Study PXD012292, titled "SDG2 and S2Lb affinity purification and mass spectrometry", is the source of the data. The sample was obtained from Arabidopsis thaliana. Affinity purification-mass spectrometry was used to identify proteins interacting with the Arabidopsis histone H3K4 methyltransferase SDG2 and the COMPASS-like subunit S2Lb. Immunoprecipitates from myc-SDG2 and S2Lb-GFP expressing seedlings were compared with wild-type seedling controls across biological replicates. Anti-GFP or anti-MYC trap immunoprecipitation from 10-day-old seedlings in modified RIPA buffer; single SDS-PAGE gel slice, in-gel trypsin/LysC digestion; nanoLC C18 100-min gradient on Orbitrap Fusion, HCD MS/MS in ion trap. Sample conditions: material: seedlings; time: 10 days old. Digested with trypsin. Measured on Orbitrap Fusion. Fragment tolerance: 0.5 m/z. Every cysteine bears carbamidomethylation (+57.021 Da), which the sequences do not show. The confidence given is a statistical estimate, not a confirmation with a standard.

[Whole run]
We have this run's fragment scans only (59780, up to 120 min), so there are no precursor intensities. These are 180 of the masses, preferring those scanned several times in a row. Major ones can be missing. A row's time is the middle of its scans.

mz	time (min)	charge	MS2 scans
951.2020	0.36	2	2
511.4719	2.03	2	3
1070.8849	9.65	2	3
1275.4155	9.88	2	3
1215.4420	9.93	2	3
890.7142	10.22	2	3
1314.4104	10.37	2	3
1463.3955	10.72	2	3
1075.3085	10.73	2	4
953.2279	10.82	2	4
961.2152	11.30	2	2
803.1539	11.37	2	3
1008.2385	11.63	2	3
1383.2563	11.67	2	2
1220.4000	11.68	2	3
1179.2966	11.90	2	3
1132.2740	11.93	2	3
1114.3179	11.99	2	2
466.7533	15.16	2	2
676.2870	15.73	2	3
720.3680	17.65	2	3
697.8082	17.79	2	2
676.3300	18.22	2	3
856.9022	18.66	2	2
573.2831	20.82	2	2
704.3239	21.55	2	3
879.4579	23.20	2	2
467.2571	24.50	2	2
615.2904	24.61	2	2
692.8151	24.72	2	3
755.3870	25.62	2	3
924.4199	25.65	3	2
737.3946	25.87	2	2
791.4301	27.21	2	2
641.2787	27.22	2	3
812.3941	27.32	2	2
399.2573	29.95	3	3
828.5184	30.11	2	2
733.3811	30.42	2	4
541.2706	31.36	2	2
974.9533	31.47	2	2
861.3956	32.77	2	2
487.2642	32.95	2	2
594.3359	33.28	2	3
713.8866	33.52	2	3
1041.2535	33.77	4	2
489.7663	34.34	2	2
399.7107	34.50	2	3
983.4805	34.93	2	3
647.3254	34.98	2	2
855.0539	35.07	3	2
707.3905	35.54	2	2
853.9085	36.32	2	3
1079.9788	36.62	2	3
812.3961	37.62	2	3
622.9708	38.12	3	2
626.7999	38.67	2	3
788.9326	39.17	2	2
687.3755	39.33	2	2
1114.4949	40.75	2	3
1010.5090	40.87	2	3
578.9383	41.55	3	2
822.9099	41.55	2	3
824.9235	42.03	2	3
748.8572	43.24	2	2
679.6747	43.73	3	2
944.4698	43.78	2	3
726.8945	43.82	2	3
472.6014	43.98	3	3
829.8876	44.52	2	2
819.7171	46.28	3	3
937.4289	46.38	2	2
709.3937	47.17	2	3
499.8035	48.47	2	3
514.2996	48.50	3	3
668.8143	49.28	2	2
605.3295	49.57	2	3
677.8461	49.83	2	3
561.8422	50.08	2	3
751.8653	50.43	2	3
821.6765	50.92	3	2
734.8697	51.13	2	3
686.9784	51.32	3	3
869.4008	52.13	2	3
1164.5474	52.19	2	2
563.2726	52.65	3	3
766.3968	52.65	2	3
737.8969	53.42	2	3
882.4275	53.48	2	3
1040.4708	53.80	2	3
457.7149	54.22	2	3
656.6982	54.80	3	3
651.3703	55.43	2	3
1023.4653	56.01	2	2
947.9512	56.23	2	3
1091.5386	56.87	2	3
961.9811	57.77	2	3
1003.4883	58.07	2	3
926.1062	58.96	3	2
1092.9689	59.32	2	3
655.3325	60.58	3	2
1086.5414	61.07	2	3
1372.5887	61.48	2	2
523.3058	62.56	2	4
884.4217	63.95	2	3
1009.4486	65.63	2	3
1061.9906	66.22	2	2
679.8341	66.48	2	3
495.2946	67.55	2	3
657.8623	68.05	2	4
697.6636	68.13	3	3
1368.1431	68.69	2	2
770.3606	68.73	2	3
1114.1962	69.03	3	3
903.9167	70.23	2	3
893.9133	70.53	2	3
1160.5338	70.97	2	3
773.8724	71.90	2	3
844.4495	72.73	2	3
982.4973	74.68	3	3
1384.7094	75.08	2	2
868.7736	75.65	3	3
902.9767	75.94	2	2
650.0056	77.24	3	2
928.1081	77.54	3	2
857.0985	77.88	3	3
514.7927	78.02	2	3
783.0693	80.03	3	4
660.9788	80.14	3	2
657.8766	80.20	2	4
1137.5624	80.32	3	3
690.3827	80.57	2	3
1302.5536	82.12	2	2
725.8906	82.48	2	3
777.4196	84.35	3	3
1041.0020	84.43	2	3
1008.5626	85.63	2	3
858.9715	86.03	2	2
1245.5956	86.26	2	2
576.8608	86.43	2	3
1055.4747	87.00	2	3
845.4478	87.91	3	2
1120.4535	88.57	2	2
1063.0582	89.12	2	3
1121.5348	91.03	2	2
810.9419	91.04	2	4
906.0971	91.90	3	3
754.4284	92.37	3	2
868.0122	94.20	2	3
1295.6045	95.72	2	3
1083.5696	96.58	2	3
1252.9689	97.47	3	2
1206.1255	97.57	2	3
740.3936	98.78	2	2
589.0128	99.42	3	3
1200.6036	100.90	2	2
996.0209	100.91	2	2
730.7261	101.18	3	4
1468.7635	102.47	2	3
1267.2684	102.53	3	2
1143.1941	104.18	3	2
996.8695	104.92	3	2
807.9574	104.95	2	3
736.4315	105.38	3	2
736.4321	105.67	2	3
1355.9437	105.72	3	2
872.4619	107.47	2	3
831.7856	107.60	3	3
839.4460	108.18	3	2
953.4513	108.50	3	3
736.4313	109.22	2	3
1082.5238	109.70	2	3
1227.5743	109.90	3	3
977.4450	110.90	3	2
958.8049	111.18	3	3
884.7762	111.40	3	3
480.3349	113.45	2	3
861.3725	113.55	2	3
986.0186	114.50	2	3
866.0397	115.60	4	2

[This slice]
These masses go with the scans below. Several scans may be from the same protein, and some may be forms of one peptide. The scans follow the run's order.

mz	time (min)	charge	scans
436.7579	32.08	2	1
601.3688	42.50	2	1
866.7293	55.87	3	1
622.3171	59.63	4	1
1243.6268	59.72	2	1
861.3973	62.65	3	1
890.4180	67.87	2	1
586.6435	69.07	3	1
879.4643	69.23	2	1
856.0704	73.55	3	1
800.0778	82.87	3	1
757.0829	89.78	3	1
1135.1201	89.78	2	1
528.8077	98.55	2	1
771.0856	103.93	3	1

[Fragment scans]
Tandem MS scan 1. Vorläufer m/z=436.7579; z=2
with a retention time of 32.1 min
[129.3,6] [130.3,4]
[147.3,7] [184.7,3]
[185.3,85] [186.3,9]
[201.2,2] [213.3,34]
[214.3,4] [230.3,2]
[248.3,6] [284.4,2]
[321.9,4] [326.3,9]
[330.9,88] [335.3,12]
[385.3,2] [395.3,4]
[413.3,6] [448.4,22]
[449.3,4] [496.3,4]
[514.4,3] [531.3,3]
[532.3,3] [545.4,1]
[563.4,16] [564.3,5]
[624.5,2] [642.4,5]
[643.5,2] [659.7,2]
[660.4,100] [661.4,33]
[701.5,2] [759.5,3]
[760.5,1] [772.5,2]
Peak assignments: y(1)+ at 147.3 | a(2)+ at 185.3 | b(2)+ at 213.3 | y(2)-H2O+ at 230.3 | y(2)+ at 248.3 | y(6)++ at 330.9 | y(3)+ at 335.3 | y(4)+ at 448.4 | y(4)+ M+1 at 449.3 | y(5)-H2O+ at 545.4 | y(5)+ at 563.4 | y(5)+ M+1 at 564.3 | y(6)-H2O+ at 642.4 | y(6)+ at 660.4 | y(6)+ M+1 at 661.4 | y(7)+ at 759.5 | y(7)+ M+1 at 760.5
Leading candidate: LVPDLSTK, high, 99%
Source protein: Nodulin/glutamine synthase-like protein (NODGS, F4J9A0)

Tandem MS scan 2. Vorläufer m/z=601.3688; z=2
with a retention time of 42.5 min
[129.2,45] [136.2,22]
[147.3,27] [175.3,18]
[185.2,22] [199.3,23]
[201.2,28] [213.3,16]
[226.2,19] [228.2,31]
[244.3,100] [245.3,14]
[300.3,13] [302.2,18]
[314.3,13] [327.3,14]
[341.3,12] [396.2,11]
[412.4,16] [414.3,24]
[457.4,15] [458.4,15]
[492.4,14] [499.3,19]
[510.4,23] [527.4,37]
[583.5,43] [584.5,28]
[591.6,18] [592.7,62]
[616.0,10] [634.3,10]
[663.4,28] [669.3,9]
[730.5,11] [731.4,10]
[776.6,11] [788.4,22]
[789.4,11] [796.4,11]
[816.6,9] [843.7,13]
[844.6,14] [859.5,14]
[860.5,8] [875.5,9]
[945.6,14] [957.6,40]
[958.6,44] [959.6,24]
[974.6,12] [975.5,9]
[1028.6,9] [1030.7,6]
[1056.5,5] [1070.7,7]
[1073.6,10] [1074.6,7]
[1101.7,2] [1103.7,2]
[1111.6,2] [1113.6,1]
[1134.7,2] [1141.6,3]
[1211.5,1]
Peak assignments: y(1)-H2O+ at 129.2 | y(1)+ at 147.3 | y(2)-H2O+ at 226.2 | y(2)+ at 244.3 | b(3)+ at 314.3 | y(5)+ at 591.6 | prec-H2O++ at 592.7 | b(8)+ at 859.5 | b(8)+ M+1 at 860.5 | y(9)+ at 945.6 | b(9)+ at 958.6 | b(9)+ M+1 at 959.6 | y(10)-NH3+ at 1056.5 | y(10)+ at 1073.6 | y(10)+ M+1 at 1074.6
Leading candidate: KQGLLATFVPK, high, 98%
Source protein: Nodulin/glutamine synthase-like protein (NODGS, F4J9A0)

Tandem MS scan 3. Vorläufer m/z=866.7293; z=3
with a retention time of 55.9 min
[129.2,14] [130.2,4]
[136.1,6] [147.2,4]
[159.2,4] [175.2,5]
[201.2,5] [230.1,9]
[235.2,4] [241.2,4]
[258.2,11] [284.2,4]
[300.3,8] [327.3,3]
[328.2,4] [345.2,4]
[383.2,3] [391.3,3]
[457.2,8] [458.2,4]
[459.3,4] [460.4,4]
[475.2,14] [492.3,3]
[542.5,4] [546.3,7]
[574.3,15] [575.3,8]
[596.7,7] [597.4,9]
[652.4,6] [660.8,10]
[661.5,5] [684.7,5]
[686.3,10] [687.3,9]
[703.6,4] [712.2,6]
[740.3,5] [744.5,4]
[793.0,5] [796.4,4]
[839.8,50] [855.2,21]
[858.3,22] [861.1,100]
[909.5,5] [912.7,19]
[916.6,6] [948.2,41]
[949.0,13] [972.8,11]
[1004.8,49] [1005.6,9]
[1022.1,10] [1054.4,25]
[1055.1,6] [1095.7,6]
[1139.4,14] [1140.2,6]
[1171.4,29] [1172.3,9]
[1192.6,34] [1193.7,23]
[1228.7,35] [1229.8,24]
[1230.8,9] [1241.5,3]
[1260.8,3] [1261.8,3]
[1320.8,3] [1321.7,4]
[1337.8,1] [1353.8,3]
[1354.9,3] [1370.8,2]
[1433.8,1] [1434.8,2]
Peak assignments: immonium Y at 136.1 | immonium W at 159.2 | y(1)+ at 175.2 | a(2)+ at 230.1 | b(2)-NH3+ at 241.2 | b(2)+ at 258.2 | b(3)+ at 345.2 | b(4)-NH3+ at 475.2 | b(4)+ at 492.3 | b(5)-NH3+ at 574.3 | b(5)-NH3+ M+1 at 575.3 | y(10)++ at 596.7 | y(11)++ at 660.8 | b(6)-H2O+ at 686.3 | y(14)++ at 855.2 | prec-H2O+++ at 861.1 | y(7)+ at 909.5 | y(15)++ at 912.7 | y(16)++ at 948.2 | y(17)++ at 1004.8 | y(18)++ at 1054.4 | y(20)++ at 1171.4 | y(10)+ at 1192.6 | y(10)+ M+1 at 1193.7 | y(11)+ at 1320.8 | y(12)+ at 1433.8
Leading candidate: QESM(ox)VLADM(ox)QLKPGEAWGYCPR, high, 99%
Source protein: Nodulin/glutamine synthase-like protein (NODGS, F4J9A0)

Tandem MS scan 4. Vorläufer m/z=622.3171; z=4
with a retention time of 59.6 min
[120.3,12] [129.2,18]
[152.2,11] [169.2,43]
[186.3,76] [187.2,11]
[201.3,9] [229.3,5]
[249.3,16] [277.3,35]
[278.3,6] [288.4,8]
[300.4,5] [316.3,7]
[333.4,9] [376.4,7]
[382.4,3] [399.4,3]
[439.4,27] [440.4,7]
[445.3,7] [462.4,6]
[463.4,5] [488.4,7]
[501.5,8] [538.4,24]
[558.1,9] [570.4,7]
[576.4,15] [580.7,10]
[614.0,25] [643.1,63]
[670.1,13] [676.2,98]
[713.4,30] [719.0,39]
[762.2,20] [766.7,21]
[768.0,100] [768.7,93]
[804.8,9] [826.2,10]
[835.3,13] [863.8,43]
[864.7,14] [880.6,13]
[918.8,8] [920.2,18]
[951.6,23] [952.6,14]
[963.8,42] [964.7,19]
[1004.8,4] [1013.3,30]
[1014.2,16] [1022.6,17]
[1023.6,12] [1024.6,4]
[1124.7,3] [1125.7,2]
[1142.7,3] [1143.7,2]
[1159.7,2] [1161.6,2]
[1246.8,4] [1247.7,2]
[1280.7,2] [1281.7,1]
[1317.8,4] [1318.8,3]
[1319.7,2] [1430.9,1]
Peak assignments: immonium F at 120.3 | b(2)-NH3+ at 169.2 | b(2)+ at 186.3 | b(3)-NH3+ at 316.3 | b(3)+ at 333.4 | y(3)+ at 439.4 | y(3)+ M+1 at 440.4 | b(4)-NH3+ at 445.3 | b(4)+ at 462.4 | y(4)+ at 538.4 | y(16)+++ or b(11)-H2O++ at 576.4 | y(10)++ at 580.7 | y(17)+++ at 614.0 | y(18)+++ at 643.1 | y(20)+++ at 719.0 | y(14)++ at 766.7 | y(21)+++ at 768.0 | b(15)++ at 768.7 | y(15)-H2O++ at 826.2 | y(15)++ at 835.3 | y(16)++ at 863.8 | y(7)+ at 880.6 | b(18)++ at 918.8 | y(17)++ at 920.2 | y(8)+ at 951.6 | y(8)+ M+1 at 952.6 | y(18)++ at 963.8 | y(19)++ at 1013.3 | y(9)+ at 1022.6 | y(9)+ M+1 at 1023.6 | y(10)+ at 1159.7 | y(11)+ at 1246.8 | y(11)+ M+1 at 1247.7 | y(12)+ at 1317.8 | y(12)+ M+1 at 1318.8 | y(13)+ at 1430.9
Leading candidate: GQFEVSLGHTIASHAADNLVYTR, high, 99%
Source protein: Nodulin/glutamine synthase-like protein (NODGS, F4J9A0)

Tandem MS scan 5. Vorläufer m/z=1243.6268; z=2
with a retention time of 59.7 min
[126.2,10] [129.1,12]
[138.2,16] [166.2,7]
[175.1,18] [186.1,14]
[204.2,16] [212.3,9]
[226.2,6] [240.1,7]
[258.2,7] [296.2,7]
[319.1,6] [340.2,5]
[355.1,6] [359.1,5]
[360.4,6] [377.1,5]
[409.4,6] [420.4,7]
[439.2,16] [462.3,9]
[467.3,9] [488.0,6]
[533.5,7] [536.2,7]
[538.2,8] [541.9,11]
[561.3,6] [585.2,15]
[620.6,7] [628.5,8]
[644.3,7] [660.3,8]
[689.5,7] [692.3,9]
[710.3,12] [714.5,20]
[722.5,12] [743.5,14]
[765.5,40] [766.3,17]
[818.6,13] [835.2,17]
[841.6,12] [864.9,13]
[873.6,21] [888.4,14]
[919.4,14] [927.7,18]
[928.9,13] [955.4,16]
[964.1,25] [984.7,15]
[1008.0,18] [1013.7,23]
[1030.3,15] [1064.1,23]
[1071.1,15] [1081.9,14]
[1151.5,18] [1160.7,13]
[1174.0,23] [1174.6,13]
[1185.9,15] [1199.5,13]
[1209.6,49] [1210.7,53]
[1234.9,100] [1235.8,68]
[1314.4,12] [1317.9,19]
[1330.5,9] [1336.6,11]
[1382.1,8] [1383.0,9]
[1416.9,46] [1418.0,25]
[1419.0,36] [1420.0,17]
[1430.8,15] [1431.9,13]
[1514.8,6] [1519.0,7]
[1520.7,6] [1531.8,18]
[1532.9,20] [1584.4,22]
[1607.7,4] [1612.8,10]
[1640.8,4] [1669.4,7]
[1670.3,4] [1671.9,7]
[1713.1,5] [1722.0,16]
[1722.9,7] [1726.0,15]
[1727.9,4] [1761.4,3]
The same neutral mass as scan 4, at another charge and at about the same time. The peaks in common include scan 4's b(2)+, b(4)+, y(3)+, y(4)+, y(12)+, y(13)+ and y(15)++.
Peak assignments: y(1)+ at 175.1 | b(2)+ at 186.1 | y(2)-H2O+ at 258.2 | y(3)+ at 439.2 | b(4)+ at 462.3 | a(5)+ at 533.5 | y(4)+ at 538.2 | b(5)+ at 561.3 | b(7)-H2O+ at 743.5 | y(6)+ at 765.5 | y(6)+ M+1 at 766.3 | b(8)+ at 818.6 | y(15)++ at 835.2 | b(9)+ at 955.4 | b(11)-H2O+ or y(21)++ at 1151.5 | prec-H2O++ at 1234.9 | y(12)+ at 1317.9 | y(13)+ at 1430.8 | y(13)+ M+1 at 1431.9 | y(14)-NH3+ at 1514.8 | y(14)+ at 1531.8 | y(14)+ M+1 at 1532.9 | b(17)+ at 1722.0 | b(17)+ M+1 at 1722.9 | y(16)+ at 1726.0
Leading candidate: GQFEVSLGHTIASHAADNLVYTR, high, 99%
Source protein: Nodulin/glutamine synthase-like protein (NODGS, F4J9A0)

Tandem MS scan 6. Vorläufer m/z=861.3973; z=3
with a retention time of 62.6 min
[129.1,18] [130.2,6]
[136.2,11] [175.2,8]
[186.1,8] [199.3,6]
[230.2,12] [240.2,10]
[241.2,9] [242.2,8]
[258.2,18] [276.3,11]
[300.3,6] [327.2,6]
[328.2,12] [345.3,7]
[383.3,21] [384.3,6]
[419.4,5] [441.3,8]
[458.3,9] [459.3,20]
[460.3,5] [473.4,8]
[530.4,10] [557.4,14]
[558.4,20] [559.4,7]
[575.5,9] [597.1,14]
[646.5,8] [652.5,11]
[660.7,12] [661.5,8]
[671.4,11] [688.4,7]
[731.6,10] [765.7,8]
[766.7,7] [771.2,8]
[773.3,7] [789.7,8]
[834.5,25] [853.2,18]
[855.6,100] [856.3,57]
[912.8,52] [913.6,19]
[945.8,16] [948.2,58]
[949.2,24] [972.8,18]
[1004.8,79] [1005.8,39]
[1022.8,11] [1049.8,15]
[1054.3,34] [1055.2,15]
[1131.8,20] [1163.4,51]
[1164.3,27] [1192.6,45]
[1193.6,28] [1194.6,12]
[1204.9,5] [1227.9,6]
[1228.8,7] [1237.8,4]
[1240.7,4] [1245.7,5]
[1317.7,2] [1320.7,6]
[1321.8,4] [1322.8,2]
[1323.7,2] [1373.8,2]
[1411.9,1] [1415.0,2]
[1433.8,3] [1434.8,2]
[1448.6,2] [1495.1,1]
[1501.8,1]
Against scan 3, the neutral mass is about 16.00 Da lighter. Shared peaks include scan 3's y(10)++, y(11)+, y(11)++, y(12)+, y(15)++, y(16)++, y(17)++ and y(18)++. Moved by the same mass, divided by the ion's charge: that scan's y(20)++ to 1163.4.
Peak assignments: immonium Y at 136.2 | y(1)+ at 175.2 | a(2)+ at 230.2 | b(2)-H2O+ at 240.2 | b(2)+ at 258.2 | b(3)-NH3+ at 328.2 | y(11)+++ at 441.3 | b(4)-H2O+ at 458.3 | b(4)-NH3+ at 459.3 | b(4)-NH3+ M+1 at 460.3 | b(10)++ or b(5)+ at 575.5 | y(10)++ at 597.1 | y(5)+ or y(11)-NH3++ at 652.5 | y(11)++ at 660.7 | b(6)-NH3+ at 671.4 | b(6)+ at 688.4 | y(15)++ at 912.8 | y(16)++ at 948.2 | y(17)++ at 1004.8 | y(18)++ at 1054.3 | y(20)++ at 1163.4 | y(10)+ at 1192.6 | y(10)+ M+1 at 1193.6 | b(21)++ at 1204.9 | y(21)++ at 1227.9 | y(11)+ at 1320.7 | y(11)+ M+1 at 1321.8 | y(12)+ at 1433.8 | y(12)+ M+1 at 1434.8
Leading candidate: QESMVLADM(ox)QLKPGEAWGYCPR, high, 99%
Source protein: Nodulin/glutamine synthase-like protein (NODGS, F4J9A0)

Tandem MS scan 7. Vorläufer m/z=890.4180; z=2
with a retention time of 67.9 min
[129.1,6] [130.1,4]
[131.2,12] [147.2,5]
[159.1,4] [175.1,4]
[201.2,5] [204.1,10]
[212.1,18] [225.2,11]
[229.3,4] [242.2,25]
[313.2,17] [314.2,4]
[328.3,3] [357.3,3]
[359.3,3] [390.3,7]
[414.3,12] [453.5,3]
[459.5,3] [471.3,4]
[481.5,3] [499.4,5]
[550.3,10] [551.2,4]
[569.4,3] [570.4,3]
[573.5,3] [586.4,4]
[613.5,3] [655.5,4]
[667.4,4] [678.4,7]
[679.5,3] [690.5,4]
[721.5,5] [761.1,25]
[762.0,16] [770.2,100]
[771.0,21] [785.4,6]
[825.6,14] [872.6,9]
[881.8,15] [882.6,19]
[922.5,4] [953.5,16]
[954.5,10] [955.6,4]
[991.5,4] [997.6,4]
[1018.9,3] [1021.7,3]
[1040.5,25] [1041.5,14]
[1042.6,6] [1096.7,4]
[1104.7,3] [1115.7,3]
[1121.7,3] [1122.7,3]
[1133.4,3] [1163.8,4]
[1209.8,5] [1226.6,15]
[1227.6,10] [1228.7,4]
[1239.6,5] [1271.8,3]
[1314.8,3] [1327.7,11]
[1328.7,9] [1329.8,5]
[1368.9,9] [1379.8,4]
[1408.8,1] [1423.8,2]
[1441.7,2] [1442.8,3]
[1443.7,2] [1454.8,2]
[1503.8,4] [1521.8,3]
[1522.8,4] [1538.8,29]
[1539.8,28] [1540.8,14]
Peak assignments: y(1)-H2O+ at 129.1 | y(1)+ at 147.2 | immonium W at 159.1 | y(2)+ at 204.1 | b(2)-NH3+ at 225.2 | b(2)+ at 242.2 | y(3)+ at 390.3 | y(4)+ at 550.3 | y(4)+ M+1 at 551.2 | y(5)+ at 678.4 | y(5)+ M+1 at 679.5 | y(12)++ at 721.5 | y(13)-H2O++ at 761.1 | y(13)++ at 770.2 | y(6)+ at 825.6 | prec-H2O++ at 881.8 | y(8)+ at 953.5 | y(8)+ M+1 at 954.5 | y(9)+ at 1040.5 | y(9)+ M+1 at 1041.5 | y(10)+ at 1226.6 | y(10)+ M+1 at 1227.6 | y(11)+ at 1327.7 | y(11)+ M+1 at 1328.7 | y(12)+ at 1441.7 | y(12)+ M+1 at 1442.8 | y(13)-NH3+ at 1521.8 | y(13)+ at 1538.8 | y(13)+ M+1 at 1539.8
Leading candidate: IQPNTWSGAFQCWGK, high, 99%
Source protein: Nodulin/glutamine synthase-like protein (NODGS, F4J9A0)

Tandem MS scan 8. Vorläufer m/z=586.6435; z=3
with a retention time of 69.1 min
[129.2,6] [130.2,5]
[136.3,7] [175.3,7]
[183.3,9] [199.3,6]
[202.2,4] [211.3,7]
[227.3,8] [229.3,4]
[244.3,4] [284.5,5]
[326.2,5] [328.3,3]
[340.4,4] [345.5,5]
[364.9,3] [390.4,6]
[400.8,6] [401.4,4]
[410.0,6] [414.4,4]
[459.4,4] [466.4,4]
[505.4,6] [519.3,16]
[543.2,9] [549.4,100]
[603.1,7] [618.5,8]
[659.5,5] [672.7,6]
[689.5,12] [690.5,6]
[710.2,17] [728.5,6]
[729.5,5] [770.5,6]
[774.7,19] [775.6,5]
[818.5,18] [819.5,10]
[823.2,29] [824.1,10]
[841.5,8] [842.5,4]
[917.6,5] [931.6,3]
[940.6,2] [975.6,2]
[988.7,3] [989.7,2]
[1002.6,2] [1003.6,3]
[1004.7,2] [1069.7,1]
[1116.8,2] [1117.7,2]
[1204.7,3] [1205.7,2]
Peak assignments: y(1)-H2O+ at 129.2 | a(2)+ at 183.3 | b(2)+ at 211.3 | b(3)+ at 340.4 | y(3)+ at 390.4 | y(8)++ at 459.4 | y(4)+ at 505.4 | y(15)-H2O+++ at 543.2 | y(15)+++ at 549.4 | y(11)++ at 603.1 | y(5)+ at 618.5 | y(12)++ at 659.5 | y(6)+ at 689.5 | y(6)+ M+1 at 690.5 | y(13)++ at 710.2 | b(7)+ at 770.5 | y(14)++ at 774.7 | y(7)+ at 818.5 | y(7)+ M+1 at 819.5 | y(15)++ at 823.2 | b(8)+ at 841.5 | b(8)+ M+1 at 842.5 | y(8)+ at 917.6 | b(9)+ at 940.6 | y(9)+ at 988.7 | y(9)+ M+1 at 989.7 | b(10)+ at 1069.7 | y(10)+ at 1117.7 | y(11)+ at 1204.7 | y(11)+ M+1 at 1205.7
Leading candidate: LPETLSEAVEALDKDK, high, 99%
Source protein: Nodulin/glutamine synthase-like protein (NODGS, F4J9A0)

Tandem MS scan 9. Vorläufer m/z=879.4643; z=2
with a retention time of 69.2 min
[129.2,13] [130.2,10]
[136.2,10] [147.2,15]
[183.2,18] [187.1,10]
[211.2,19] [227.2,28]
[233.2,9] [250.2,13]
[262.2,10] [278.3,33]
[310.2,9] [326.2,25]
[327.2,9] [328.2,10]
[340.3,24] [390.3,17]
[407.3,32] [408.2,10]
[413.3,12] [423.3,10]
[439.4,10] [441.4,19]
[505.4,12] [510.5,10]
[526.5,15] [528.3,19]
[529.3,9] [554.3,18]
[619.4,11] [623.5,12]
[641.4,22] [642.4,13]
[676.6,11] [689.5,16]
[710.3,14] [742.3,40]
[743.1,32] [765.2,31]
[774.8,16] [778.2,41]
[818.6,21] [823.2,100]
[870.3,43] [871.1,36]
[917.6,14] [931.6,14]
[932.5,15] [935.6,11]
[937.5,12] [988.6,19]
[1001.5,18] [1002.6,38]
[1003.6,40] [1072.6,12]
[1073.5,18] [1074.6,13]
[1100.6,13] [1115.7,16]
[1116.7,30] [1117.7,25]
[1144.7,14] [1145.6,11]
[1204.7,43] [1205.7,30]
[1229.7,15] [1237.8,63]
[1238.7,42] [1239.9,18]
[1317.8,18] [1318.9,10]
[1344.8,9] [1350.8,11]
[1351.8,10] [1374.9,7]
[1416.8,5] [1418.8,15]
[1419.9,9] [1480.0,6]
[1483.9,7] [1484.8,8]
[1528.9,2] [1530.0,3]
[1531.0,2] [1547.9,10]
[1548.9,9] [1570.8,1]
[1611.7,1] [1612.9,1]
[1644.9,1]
The same neutral mass as scan 8, in a different charge state and at about the same time. Shared peaks include scan 8's y(6)+, y(7)+, y(8)+, y(9)+, y(10)+, y(11)+, y(14)++ and y(15)++.
Peak assignments: y(1)-H2O+ at 129.2 | y(1)+ at 147.2 | a(2)+ at 183.2 | b(2)+ at 211.2 | y(2)+ at 262.2 | b(3)+ at 340.3 | y(3)+ at 390.3 | a(4)+ at 413.3 | b(4)-H2O+ at 423.3 | b(4)+ at 441.4 | y(4)+ at 505.4 | a(5)+ at 526.5 | b(5)+ at 554.3 | b(6)-H2O+ at 623.5 | b(6)+ at 641.4 | y(6)+ at 689.5 | y(14)++ at 774.8 | y(7)+ at 818.6 | y(15)++ at 823.2 | prec-H2O++ at 870.3 | y(8)+ at 917.6 | y(9)+ at 988.6 | y(10)+ at 1117.7 | y(11)+ at 1204.7 | y(11)+ M+1 at 1205.7 | y(12)+ at 1317.8 | y(12)+ M+1 at 1318.9 | b(13)-H2O+ at 1350.8 | b(13)-H2O+ M+1 at 1351.8 | y(13)+ at 1418.8 | y(13)+ M+1 at 1419.9 | b(14)-NH3+ at 1480.0 | y(14)-H2O+ at 1530.0 | y(14)+ at 1547.9 | y(14)+ M+1 at 1548.9 | y(15)+ at 1644.9
Leading candidate: LPETLSEAVEALDKDK, high, 99%
Source protein: Nodulin/glutamine synthase-like protein (NODGS, F4J9A0)

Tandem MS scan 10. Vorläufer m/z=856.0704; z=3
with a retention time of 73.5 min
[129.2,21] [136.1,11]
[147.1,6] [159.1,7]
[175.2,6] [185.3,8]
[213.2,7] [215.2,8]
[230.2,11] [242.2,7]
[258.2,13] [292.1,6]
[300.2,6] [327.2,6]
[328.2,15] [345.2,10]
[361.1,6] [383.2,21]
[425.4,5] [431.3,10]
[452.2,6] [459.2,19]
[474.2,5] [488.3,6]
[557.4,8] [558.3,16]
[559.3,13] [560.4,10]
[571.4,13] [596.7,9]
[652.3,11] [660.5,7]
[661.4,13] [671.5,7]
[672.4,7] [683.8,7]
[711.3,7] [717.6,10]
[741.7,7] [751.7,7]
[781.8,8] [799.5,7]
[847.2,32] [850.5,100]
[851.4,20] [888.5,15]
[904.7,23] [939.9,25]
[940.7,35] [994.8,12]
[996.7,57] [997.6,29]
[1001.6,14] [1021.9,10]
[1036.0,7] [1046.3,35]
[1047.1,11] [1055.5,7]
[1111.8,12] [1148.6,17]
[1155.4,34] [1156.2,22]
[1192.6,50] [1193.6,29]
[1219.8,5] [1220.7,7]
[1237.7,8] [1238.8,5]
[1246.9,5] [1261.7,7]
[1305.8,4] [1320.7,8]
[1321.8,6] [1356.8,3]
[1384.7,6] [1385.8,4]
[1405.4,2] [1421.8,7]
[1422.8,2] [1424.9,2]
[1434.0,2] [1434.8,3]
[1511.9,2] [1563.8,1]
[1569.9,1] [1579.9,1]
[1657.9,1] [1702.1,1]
Relative to scan 6, this peptide measures about 15.98 Da lighter. The peaks in common include scan 6's b(2)+, y(1)+, y(10)+, y(10)++ and y(11)+. Shifted by that mass, divided by the ion's charge: scan 6's y(15)++ to 904.7, y(16)++ to 939.9, y(17)++ to 996.7, y(18)++ to 1046.3, y(20)++ to 1155.4.
Peak assignments: immonium Y at 136.1 | immonium W at 159.1 | y(1)+ at 175.2 | a(2)+ at 230.2 | b(2)+ at 258.2 | b(3)-NH3+ at 328.2 | b(3)+ at 345.2 | b(4)-NH3+ at 459.2 | b(5)-NH3+ or b(10)-H2O++ at 558.3 | y(10)++ at 596.7 | y(5)+ at 652.3 | y(12)++ at 717.6 | y(14)++ at 847.2 | prec-H2O+++ at 850.5 | y(15)++ at 904.7 | y(16)++ at 939.9 | y(17)++ at 996.7 | y(18)++ at 1046.3 | y(19)++ at 1111.8 | y(20)++ at 1155.4 | y(10)+ at 1192.6 | y(10)+ M+1 at 1193.6 | y(21)++ at 1219.8 | y(11)+ at 1320.7 | y(11)+ M+1 at 1321.8 | b(15)+ at 1657.9
Leading candidate: QESMVLADMQLKPGEAWGYCPR, high, 99%
Source protein: Nodulin/glutamine synthase-like protein (NODGS, F4J9A0)

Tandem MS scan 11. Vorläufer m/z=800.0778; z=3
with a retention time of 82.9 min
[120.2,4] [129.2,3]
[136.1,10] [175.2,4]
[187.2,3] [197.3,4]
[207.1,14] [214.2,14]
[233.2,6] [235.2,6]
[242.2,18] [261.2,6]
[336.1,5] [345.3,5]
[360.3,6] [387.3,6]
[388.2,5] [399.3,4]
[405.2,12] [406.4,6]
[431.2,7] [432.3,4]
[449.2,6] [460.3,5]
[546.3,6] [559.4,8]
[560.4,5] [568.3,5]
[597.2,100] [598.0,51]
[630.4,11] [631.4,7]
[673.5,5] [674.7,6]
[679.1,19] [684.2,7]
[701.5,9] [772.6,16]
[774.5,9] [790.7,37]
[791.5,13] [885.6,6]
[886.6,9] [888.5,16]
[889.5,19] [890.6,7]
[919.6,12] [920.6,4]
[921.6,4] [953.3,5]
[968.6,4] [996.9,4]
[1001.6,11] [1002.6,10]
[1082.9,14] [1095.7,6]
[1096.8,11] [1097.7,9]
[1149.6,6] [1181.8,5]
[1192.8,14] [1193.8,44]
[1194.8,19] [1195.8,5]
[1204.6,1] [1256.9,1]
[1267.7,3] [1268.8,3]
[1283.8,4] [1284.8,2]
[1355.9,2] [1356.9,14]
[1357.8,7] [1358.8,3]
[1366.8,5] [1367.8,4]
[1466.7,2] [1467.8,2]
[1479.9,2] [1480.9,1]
Peak assignments: immonium F at 120.2 | y(1)+ at 175.2 | a(2)+ at 207.1 | b(2)+ at 235.2 | y(3)+ at 345.3 | y(6)+ at 630.4 | y(7)+ at 701.5 | y(8)+ at 772.6 | y(9)+ at 919.6 | y(9)+ M+1 at 920.6 | y(19)++ at 953.3 | y(20)++ at 996.9 | y(22)++ at 1082.9 | b(13)+ at 1267.7 | b(13)+ M+1 at 1268.8 | b(14)+ at 1366.8 | b(14)+ M+1 at 1367.8 | b(15)+ at 1479.9 | b(15)+ M+1 at 1480.9
Leading candidate: SFDGSANPHLGLAVIM(ox)AAGIDGLR, high, 99%
Source protein: Nodulin/glutamine synthase-like protein (NODGS, F4J9A0)

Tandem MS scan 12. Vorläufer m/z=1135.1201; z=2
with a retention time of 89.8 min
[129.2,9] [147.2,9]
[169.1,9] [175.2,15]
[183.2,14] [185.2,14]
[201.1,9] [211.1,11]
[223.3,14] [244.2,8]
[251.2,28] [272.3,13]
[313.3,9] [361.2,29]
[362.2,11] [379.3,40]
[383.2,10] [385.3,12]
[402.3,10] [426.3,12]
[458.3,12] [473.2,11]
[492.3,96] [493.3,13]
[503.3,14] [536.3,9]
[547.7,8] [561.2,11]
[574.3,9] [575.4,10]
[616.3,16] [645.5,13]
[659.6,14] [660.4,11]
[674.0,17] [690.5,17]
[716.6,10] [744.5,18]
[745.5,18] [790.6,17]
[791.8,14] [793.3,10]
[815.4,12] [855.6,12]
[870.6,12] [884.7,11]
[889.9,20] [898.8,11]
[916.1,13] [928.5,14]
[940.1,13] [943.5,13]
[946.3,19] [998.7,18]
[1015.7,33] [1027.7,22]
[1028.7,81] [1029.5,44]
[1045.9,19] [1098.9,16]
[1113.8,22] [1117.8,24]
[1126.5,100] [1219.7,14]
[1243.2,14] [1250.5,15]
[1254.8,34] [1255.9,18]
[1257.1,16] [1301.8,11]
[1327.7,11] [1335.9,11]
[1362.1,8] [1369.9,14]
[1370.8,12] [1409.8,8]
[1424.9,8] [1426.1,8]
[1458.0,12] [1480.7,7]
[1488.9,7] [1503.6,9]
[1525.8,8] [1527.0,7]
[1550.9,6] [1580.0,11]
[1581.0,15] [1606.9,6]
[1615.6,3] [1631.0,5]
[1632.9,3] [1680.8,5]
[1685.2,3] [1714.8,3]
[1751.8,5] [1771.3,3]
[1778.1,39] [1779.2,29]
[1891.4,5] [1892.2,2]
Peak assignments: y(1)+ at 175.2 | a(2)+ at 223.3 | b(2)+ at 251.2 | y(2)-NH3+ at 272.3 | b(3)-H2O+ at 361.2 | b(3)+ at 379.3 | y(3)-NH3+ at 385.3 | y(3)+ at 402.3 | b(4)+ at 492.3 | b(4)+ M+1 at 493.3 | y(4)+ at 503.3 | y(5)+ at 574.3 | y(6)+ at 645.5 | b(6)+ at 690.5 | y(7)+ at 744.5 | y(15)++ at 790.6 | y(18)++ at 946.3 | b(9)-NH3+ at 998.7 | b(9)+ at 1015.7 | y(10)+ at 1027.7 | prec-H2O++ at 1126.5 | y(12)+ at 1254.8 | y(12)+ M+1 at 1255.9 | y(13)+ at 1369.9 | y(13)+ M+1 at 1370.8 | b(14)+ at 1525.8 | b(14)+ M+1 at 1527.0 | y(15)+ at 1580.0 | b(15)-H2O+ at 1606.9 | y(17)+ at 1778.1 | y(17)+ M+1 at 1779.2
Leading candidate: HLQLPTPIDINPADVAATLNR, high, 99%
Source protein: Nodulin/glutamine synthase-like protein (NODGS, F4J9A0)

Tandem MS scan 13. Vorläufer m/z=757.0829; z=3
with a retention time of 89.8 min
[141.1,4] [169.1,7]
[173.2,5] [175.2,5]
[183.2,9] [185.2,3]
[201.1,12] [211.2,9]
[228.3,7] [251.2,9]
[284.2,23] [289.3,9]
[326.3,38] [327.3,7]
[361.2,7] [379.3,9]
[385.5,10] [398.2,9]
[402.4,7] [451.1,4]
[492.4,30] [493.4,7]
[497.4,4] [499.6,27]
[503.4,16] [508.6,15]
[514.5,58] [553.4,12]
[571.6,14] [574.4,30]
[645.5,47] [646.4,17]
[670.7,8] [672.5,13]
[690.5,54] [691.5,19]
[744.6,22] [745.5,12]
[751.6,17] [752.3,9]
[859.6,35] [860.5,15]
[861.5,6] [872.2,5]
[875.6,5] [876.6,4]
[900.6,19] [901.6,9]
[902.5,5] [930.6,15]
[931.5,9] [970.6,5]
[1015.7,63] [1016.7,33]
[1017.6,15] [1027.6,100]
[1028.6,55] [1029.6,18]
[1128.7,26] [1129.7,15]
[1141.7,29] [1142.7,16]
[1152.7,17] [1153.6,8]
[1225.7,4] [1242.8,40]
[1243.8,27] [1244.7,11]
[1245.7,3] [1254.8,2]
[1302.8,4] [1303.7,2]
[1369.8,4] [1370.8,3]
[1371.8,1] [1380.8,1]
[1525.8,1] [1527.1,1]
Same neutral mass as scan 12, at another charge and at about the same time. Recurring here: scan 12's y(3)+, y(4)+, y(5)+, y(6)+, y(7)+, y(10)+, y(12)+ and y(13)+.
Peak assignments: y(1)+ at 175.2 | b(2)+ at 251.2 | y(2)+ at 289.3 | b(3)-H2O+ at 361.2 | b(3)+ at 379.3 | y(3)+ at 402.4 | b(8)++ at 451.1 | b(4)+ at 492.4 | b(4)+ M+1 at 493.4 | y(4)+ at 503.4 | b(9)++ at 508.6 | y(10)++ at 514.5 | y(11)++ at 571.6 | y(5)+ at 574.4 | y(6)+ at 645.5 | y(6)+ M+1 at 646.4 | b(12)++ at 670.7 | b(6)-H2O+ at 672.5 | b(6)+ at 690.5 | b(6)+ M+1 at 691.5 | y(7)+ at 744.6 | y(7)+ M+1 at 745.5 | y(8)+ at 859.6 | y(8)+ M+1 at 860.5 | b(8)+ at 900.6 | b(8)+ M+1 at 901.6 | y(9)+ at 930.6 | y(9)+ M+1 at 931.5 | b(9)+ at 1015.7 | b(9)+ M+1 at 1016.7 | y(10)+ at 1027.6 | y(10)+ M+1 at 1028.6 | b(10)+ at 1128.7 | b(10)+ M+1 at 1129.7 | y(11)+ at 1141.7 | y(11)+ M+1 at 1142.7 | b(11)-NH3+ at 1225.7 | b(11)+ at 1242.8 | b(11)+ M+1 at 1243.8 | y(12)+ at 1254.8 | y(13)+ at 1369.8 | y(13)+ M+1 at 1370.8 | b(14)+ at 1525.8
Leading candidate: HLQLPTPIDINPADVAATLNR, high, 99%
Source protein: Nodulin/glutamine synthase-like protein (NODGS, F4J9A0)

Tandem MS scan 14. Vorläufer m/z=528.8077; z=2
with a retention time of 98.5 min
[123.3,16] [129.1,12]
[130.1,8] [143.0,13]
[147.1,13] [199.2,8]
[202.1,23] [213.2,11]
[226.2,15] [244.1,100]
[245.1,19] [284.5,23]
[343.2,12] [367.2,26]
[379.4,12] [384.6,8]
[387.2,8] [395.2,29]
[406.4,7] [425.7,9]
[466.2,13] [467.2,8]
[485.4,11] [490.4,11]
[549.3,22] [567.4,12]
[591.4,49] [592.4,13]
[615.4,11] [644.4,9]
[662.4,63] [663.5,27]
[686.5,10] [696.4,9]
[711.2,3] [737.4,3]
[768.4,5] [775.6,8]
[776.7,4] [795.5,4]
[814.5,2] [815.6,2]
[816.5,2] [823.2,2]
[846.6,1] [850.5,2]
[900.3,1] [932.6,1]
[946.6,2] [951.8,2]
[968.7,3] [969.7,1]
Relative to scan 2, this peptide measures about 145.12 Da lighter. The peaks in common include scan 2's y(1)+, y(2)+ and y(5)+.
Peak assignments: y(1)-H2O+ at 129.1 | y(1)+ at 147.1 | y(2)-H2O+ at 226.2 | y(2)+ at 244.1 | y(3)+ at 343.2 | a(4)+ at 367.2 | y(7)-H2O++ at 379.4 | b(4)+ at 395.2 | b(5)+ at 466.2 | y(4)+ at 490.4 | b(6)-H2O+ at 549.3 | b(6)+ at 567.4 | y(5)+ at 591.4 | y(5)+ M+1 at 592.4 | y(6)-H2O+ at 644.4 | y(6)+ at 662.4 | y(6)+ M+1 at 663.5 | b(7)-H2O+ at 696.4 | y(7)+ at 775.6 | y(7)+ M+1 at 776.7 | b(8)-H2O+ at 795.5
Leading candidate: (pyro)-QGLLATFVPK, high, 99%
Source protein: Nodulin/glutamine synthase-like protein (NODGS, F4J9A0)

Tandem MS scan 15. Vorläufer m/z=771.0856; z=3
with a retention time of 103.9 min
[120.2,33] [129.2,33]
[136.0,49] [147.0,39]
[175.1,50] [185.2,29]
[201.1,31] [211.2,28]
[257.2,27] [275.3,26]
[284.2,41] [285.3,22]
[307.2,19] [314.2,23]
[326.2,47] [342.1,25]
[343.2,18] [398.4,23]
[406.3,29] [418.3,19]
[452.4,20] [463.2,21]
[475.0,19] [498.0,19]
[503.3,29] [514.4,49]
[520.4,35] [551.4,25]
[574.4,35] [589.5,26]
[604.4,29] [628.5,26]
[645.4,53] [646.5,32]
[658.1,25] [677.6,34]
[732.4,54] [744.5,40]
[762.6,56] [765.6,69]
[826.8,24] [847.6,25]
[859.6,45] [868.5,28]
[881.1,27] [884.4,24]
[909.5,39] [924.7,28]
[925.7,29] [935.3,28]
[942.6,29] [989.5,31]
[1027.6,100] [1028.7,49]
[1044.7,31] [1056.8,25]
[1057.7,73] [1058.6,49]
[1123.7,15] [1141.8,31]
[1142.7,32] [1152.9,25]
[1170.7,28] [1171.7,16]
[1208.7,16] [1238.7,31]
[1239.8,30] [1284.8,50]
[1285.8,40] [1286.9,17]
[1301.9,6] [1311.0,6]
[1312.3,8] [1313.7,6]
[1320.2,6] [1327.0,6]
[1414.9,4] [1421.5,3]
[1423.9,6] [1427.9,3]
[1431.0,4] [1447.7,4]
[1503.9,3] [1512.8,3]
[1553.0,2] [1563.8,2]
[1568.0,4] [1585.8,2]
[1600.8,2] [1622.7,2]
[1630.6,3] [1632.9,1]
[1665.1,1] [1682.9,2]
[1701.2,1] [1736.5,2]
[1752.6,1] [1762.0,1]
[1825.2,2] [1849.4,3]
Against scan 13, the neutral mass is about 42.01 Da heavier. Recurring here: that scan's y(4)+, y(5)+, y(6)+, y(7)+, y(8)+, y(10)+, y(10)++ and y(11)+. Shifted by that mass: scan 13's b(6)+ to 732.4, b(8)+ to 942.6, b(9)+ to 1057.7, b(10)+ to 1170.7, b(11)+ to 1284.8.
Peak assignments: b(2)++ at 147.0 | y(1)+ at 175.1 | b(3)++ at 211.2 | b(2)-H2O+ at 275.3 | y(4)+ at 503.3 | y(10)++ at 514.4 | y(5)+ at 574.4 | y(6)+ at 645.4 | b(6)+ at 732.4 | y(7)+ at 744.5 | y(8)+ at 859.6 | b(8)+ at 942.6 | y(10)+ at 1027.6 | y(10)+ M+1 at 1028.7 | b(9)+ at 1057.7 | b(9)+ M+1 at 1058.6 | y(11)+ at 1141.8 | b(10)+ at 1170.7 | b(10)+ M+1 at 1171.7 | b(11)+ at 1284.8 | b(11)+ M+1 at 1285.8 | b(14)+ at 1568.0
Leading candidate: (ac)-HLQLPTPIDINPADVAATLNR, fairly high, 85%
Source protein: Nodulin/glutamine synthase-like protein (NODGS, F4J9A0)

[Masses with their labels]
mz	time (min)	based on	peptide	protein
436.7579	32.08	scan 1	LVPDLSTK	NODGS
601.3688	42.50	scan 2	KQGLLATFVPK	NODGS
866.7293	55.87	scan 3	QESM(ox)VLADM(ox)QLKPGEAWGYCPR	NODGS
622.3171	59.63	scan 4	GQFEVSLGHTIASHAADNLVYTR	NODGS
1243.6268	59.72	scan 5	GQFEVSLGHTIASHAADNLVYTR	NODGS
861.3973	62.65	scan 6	QESMVLADM(ox)QLKPGEAWGYCPR	NODGS
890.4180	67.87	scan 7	IQPNTWSGAFQCWGK	NODGS
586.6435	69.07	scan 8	LPETLSEAVEALDKDK	NODGS
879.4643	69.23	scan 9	LPETLSEAVEALDKDK	NODGS
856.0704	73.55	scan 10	QESMVLADMQLKPGEAWGYCPR	NODGS
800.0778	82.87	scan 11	SFDGSANPHLGLAVIM(ox)AAGIDGLR	NODGS
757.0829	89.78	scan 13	HLQLPTPIDINPADVAATLNR	NODGS
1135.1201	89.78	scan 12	HLQLPTPIDINPADVAATLNR	NODGS
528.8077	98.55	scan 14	(pyro)-QGLLATFVPK	NODGS
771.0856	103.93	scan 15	(ac)-HLQLPTPIDINPADVAATLNR	NODGS

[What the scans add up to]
- Scans 1, 2, 3, 4, 5, 6, 7, 8, 9, 10, 11, 12, 13, 14 and 15: 9 peptides of Nodulin/glutamine synthase-like protein (NODGS, F4J9A0). These scans cover residues 482-489, 497-518, 603-625, 634-644, 711-725, 752-775 and 777-813 of its 852 residues.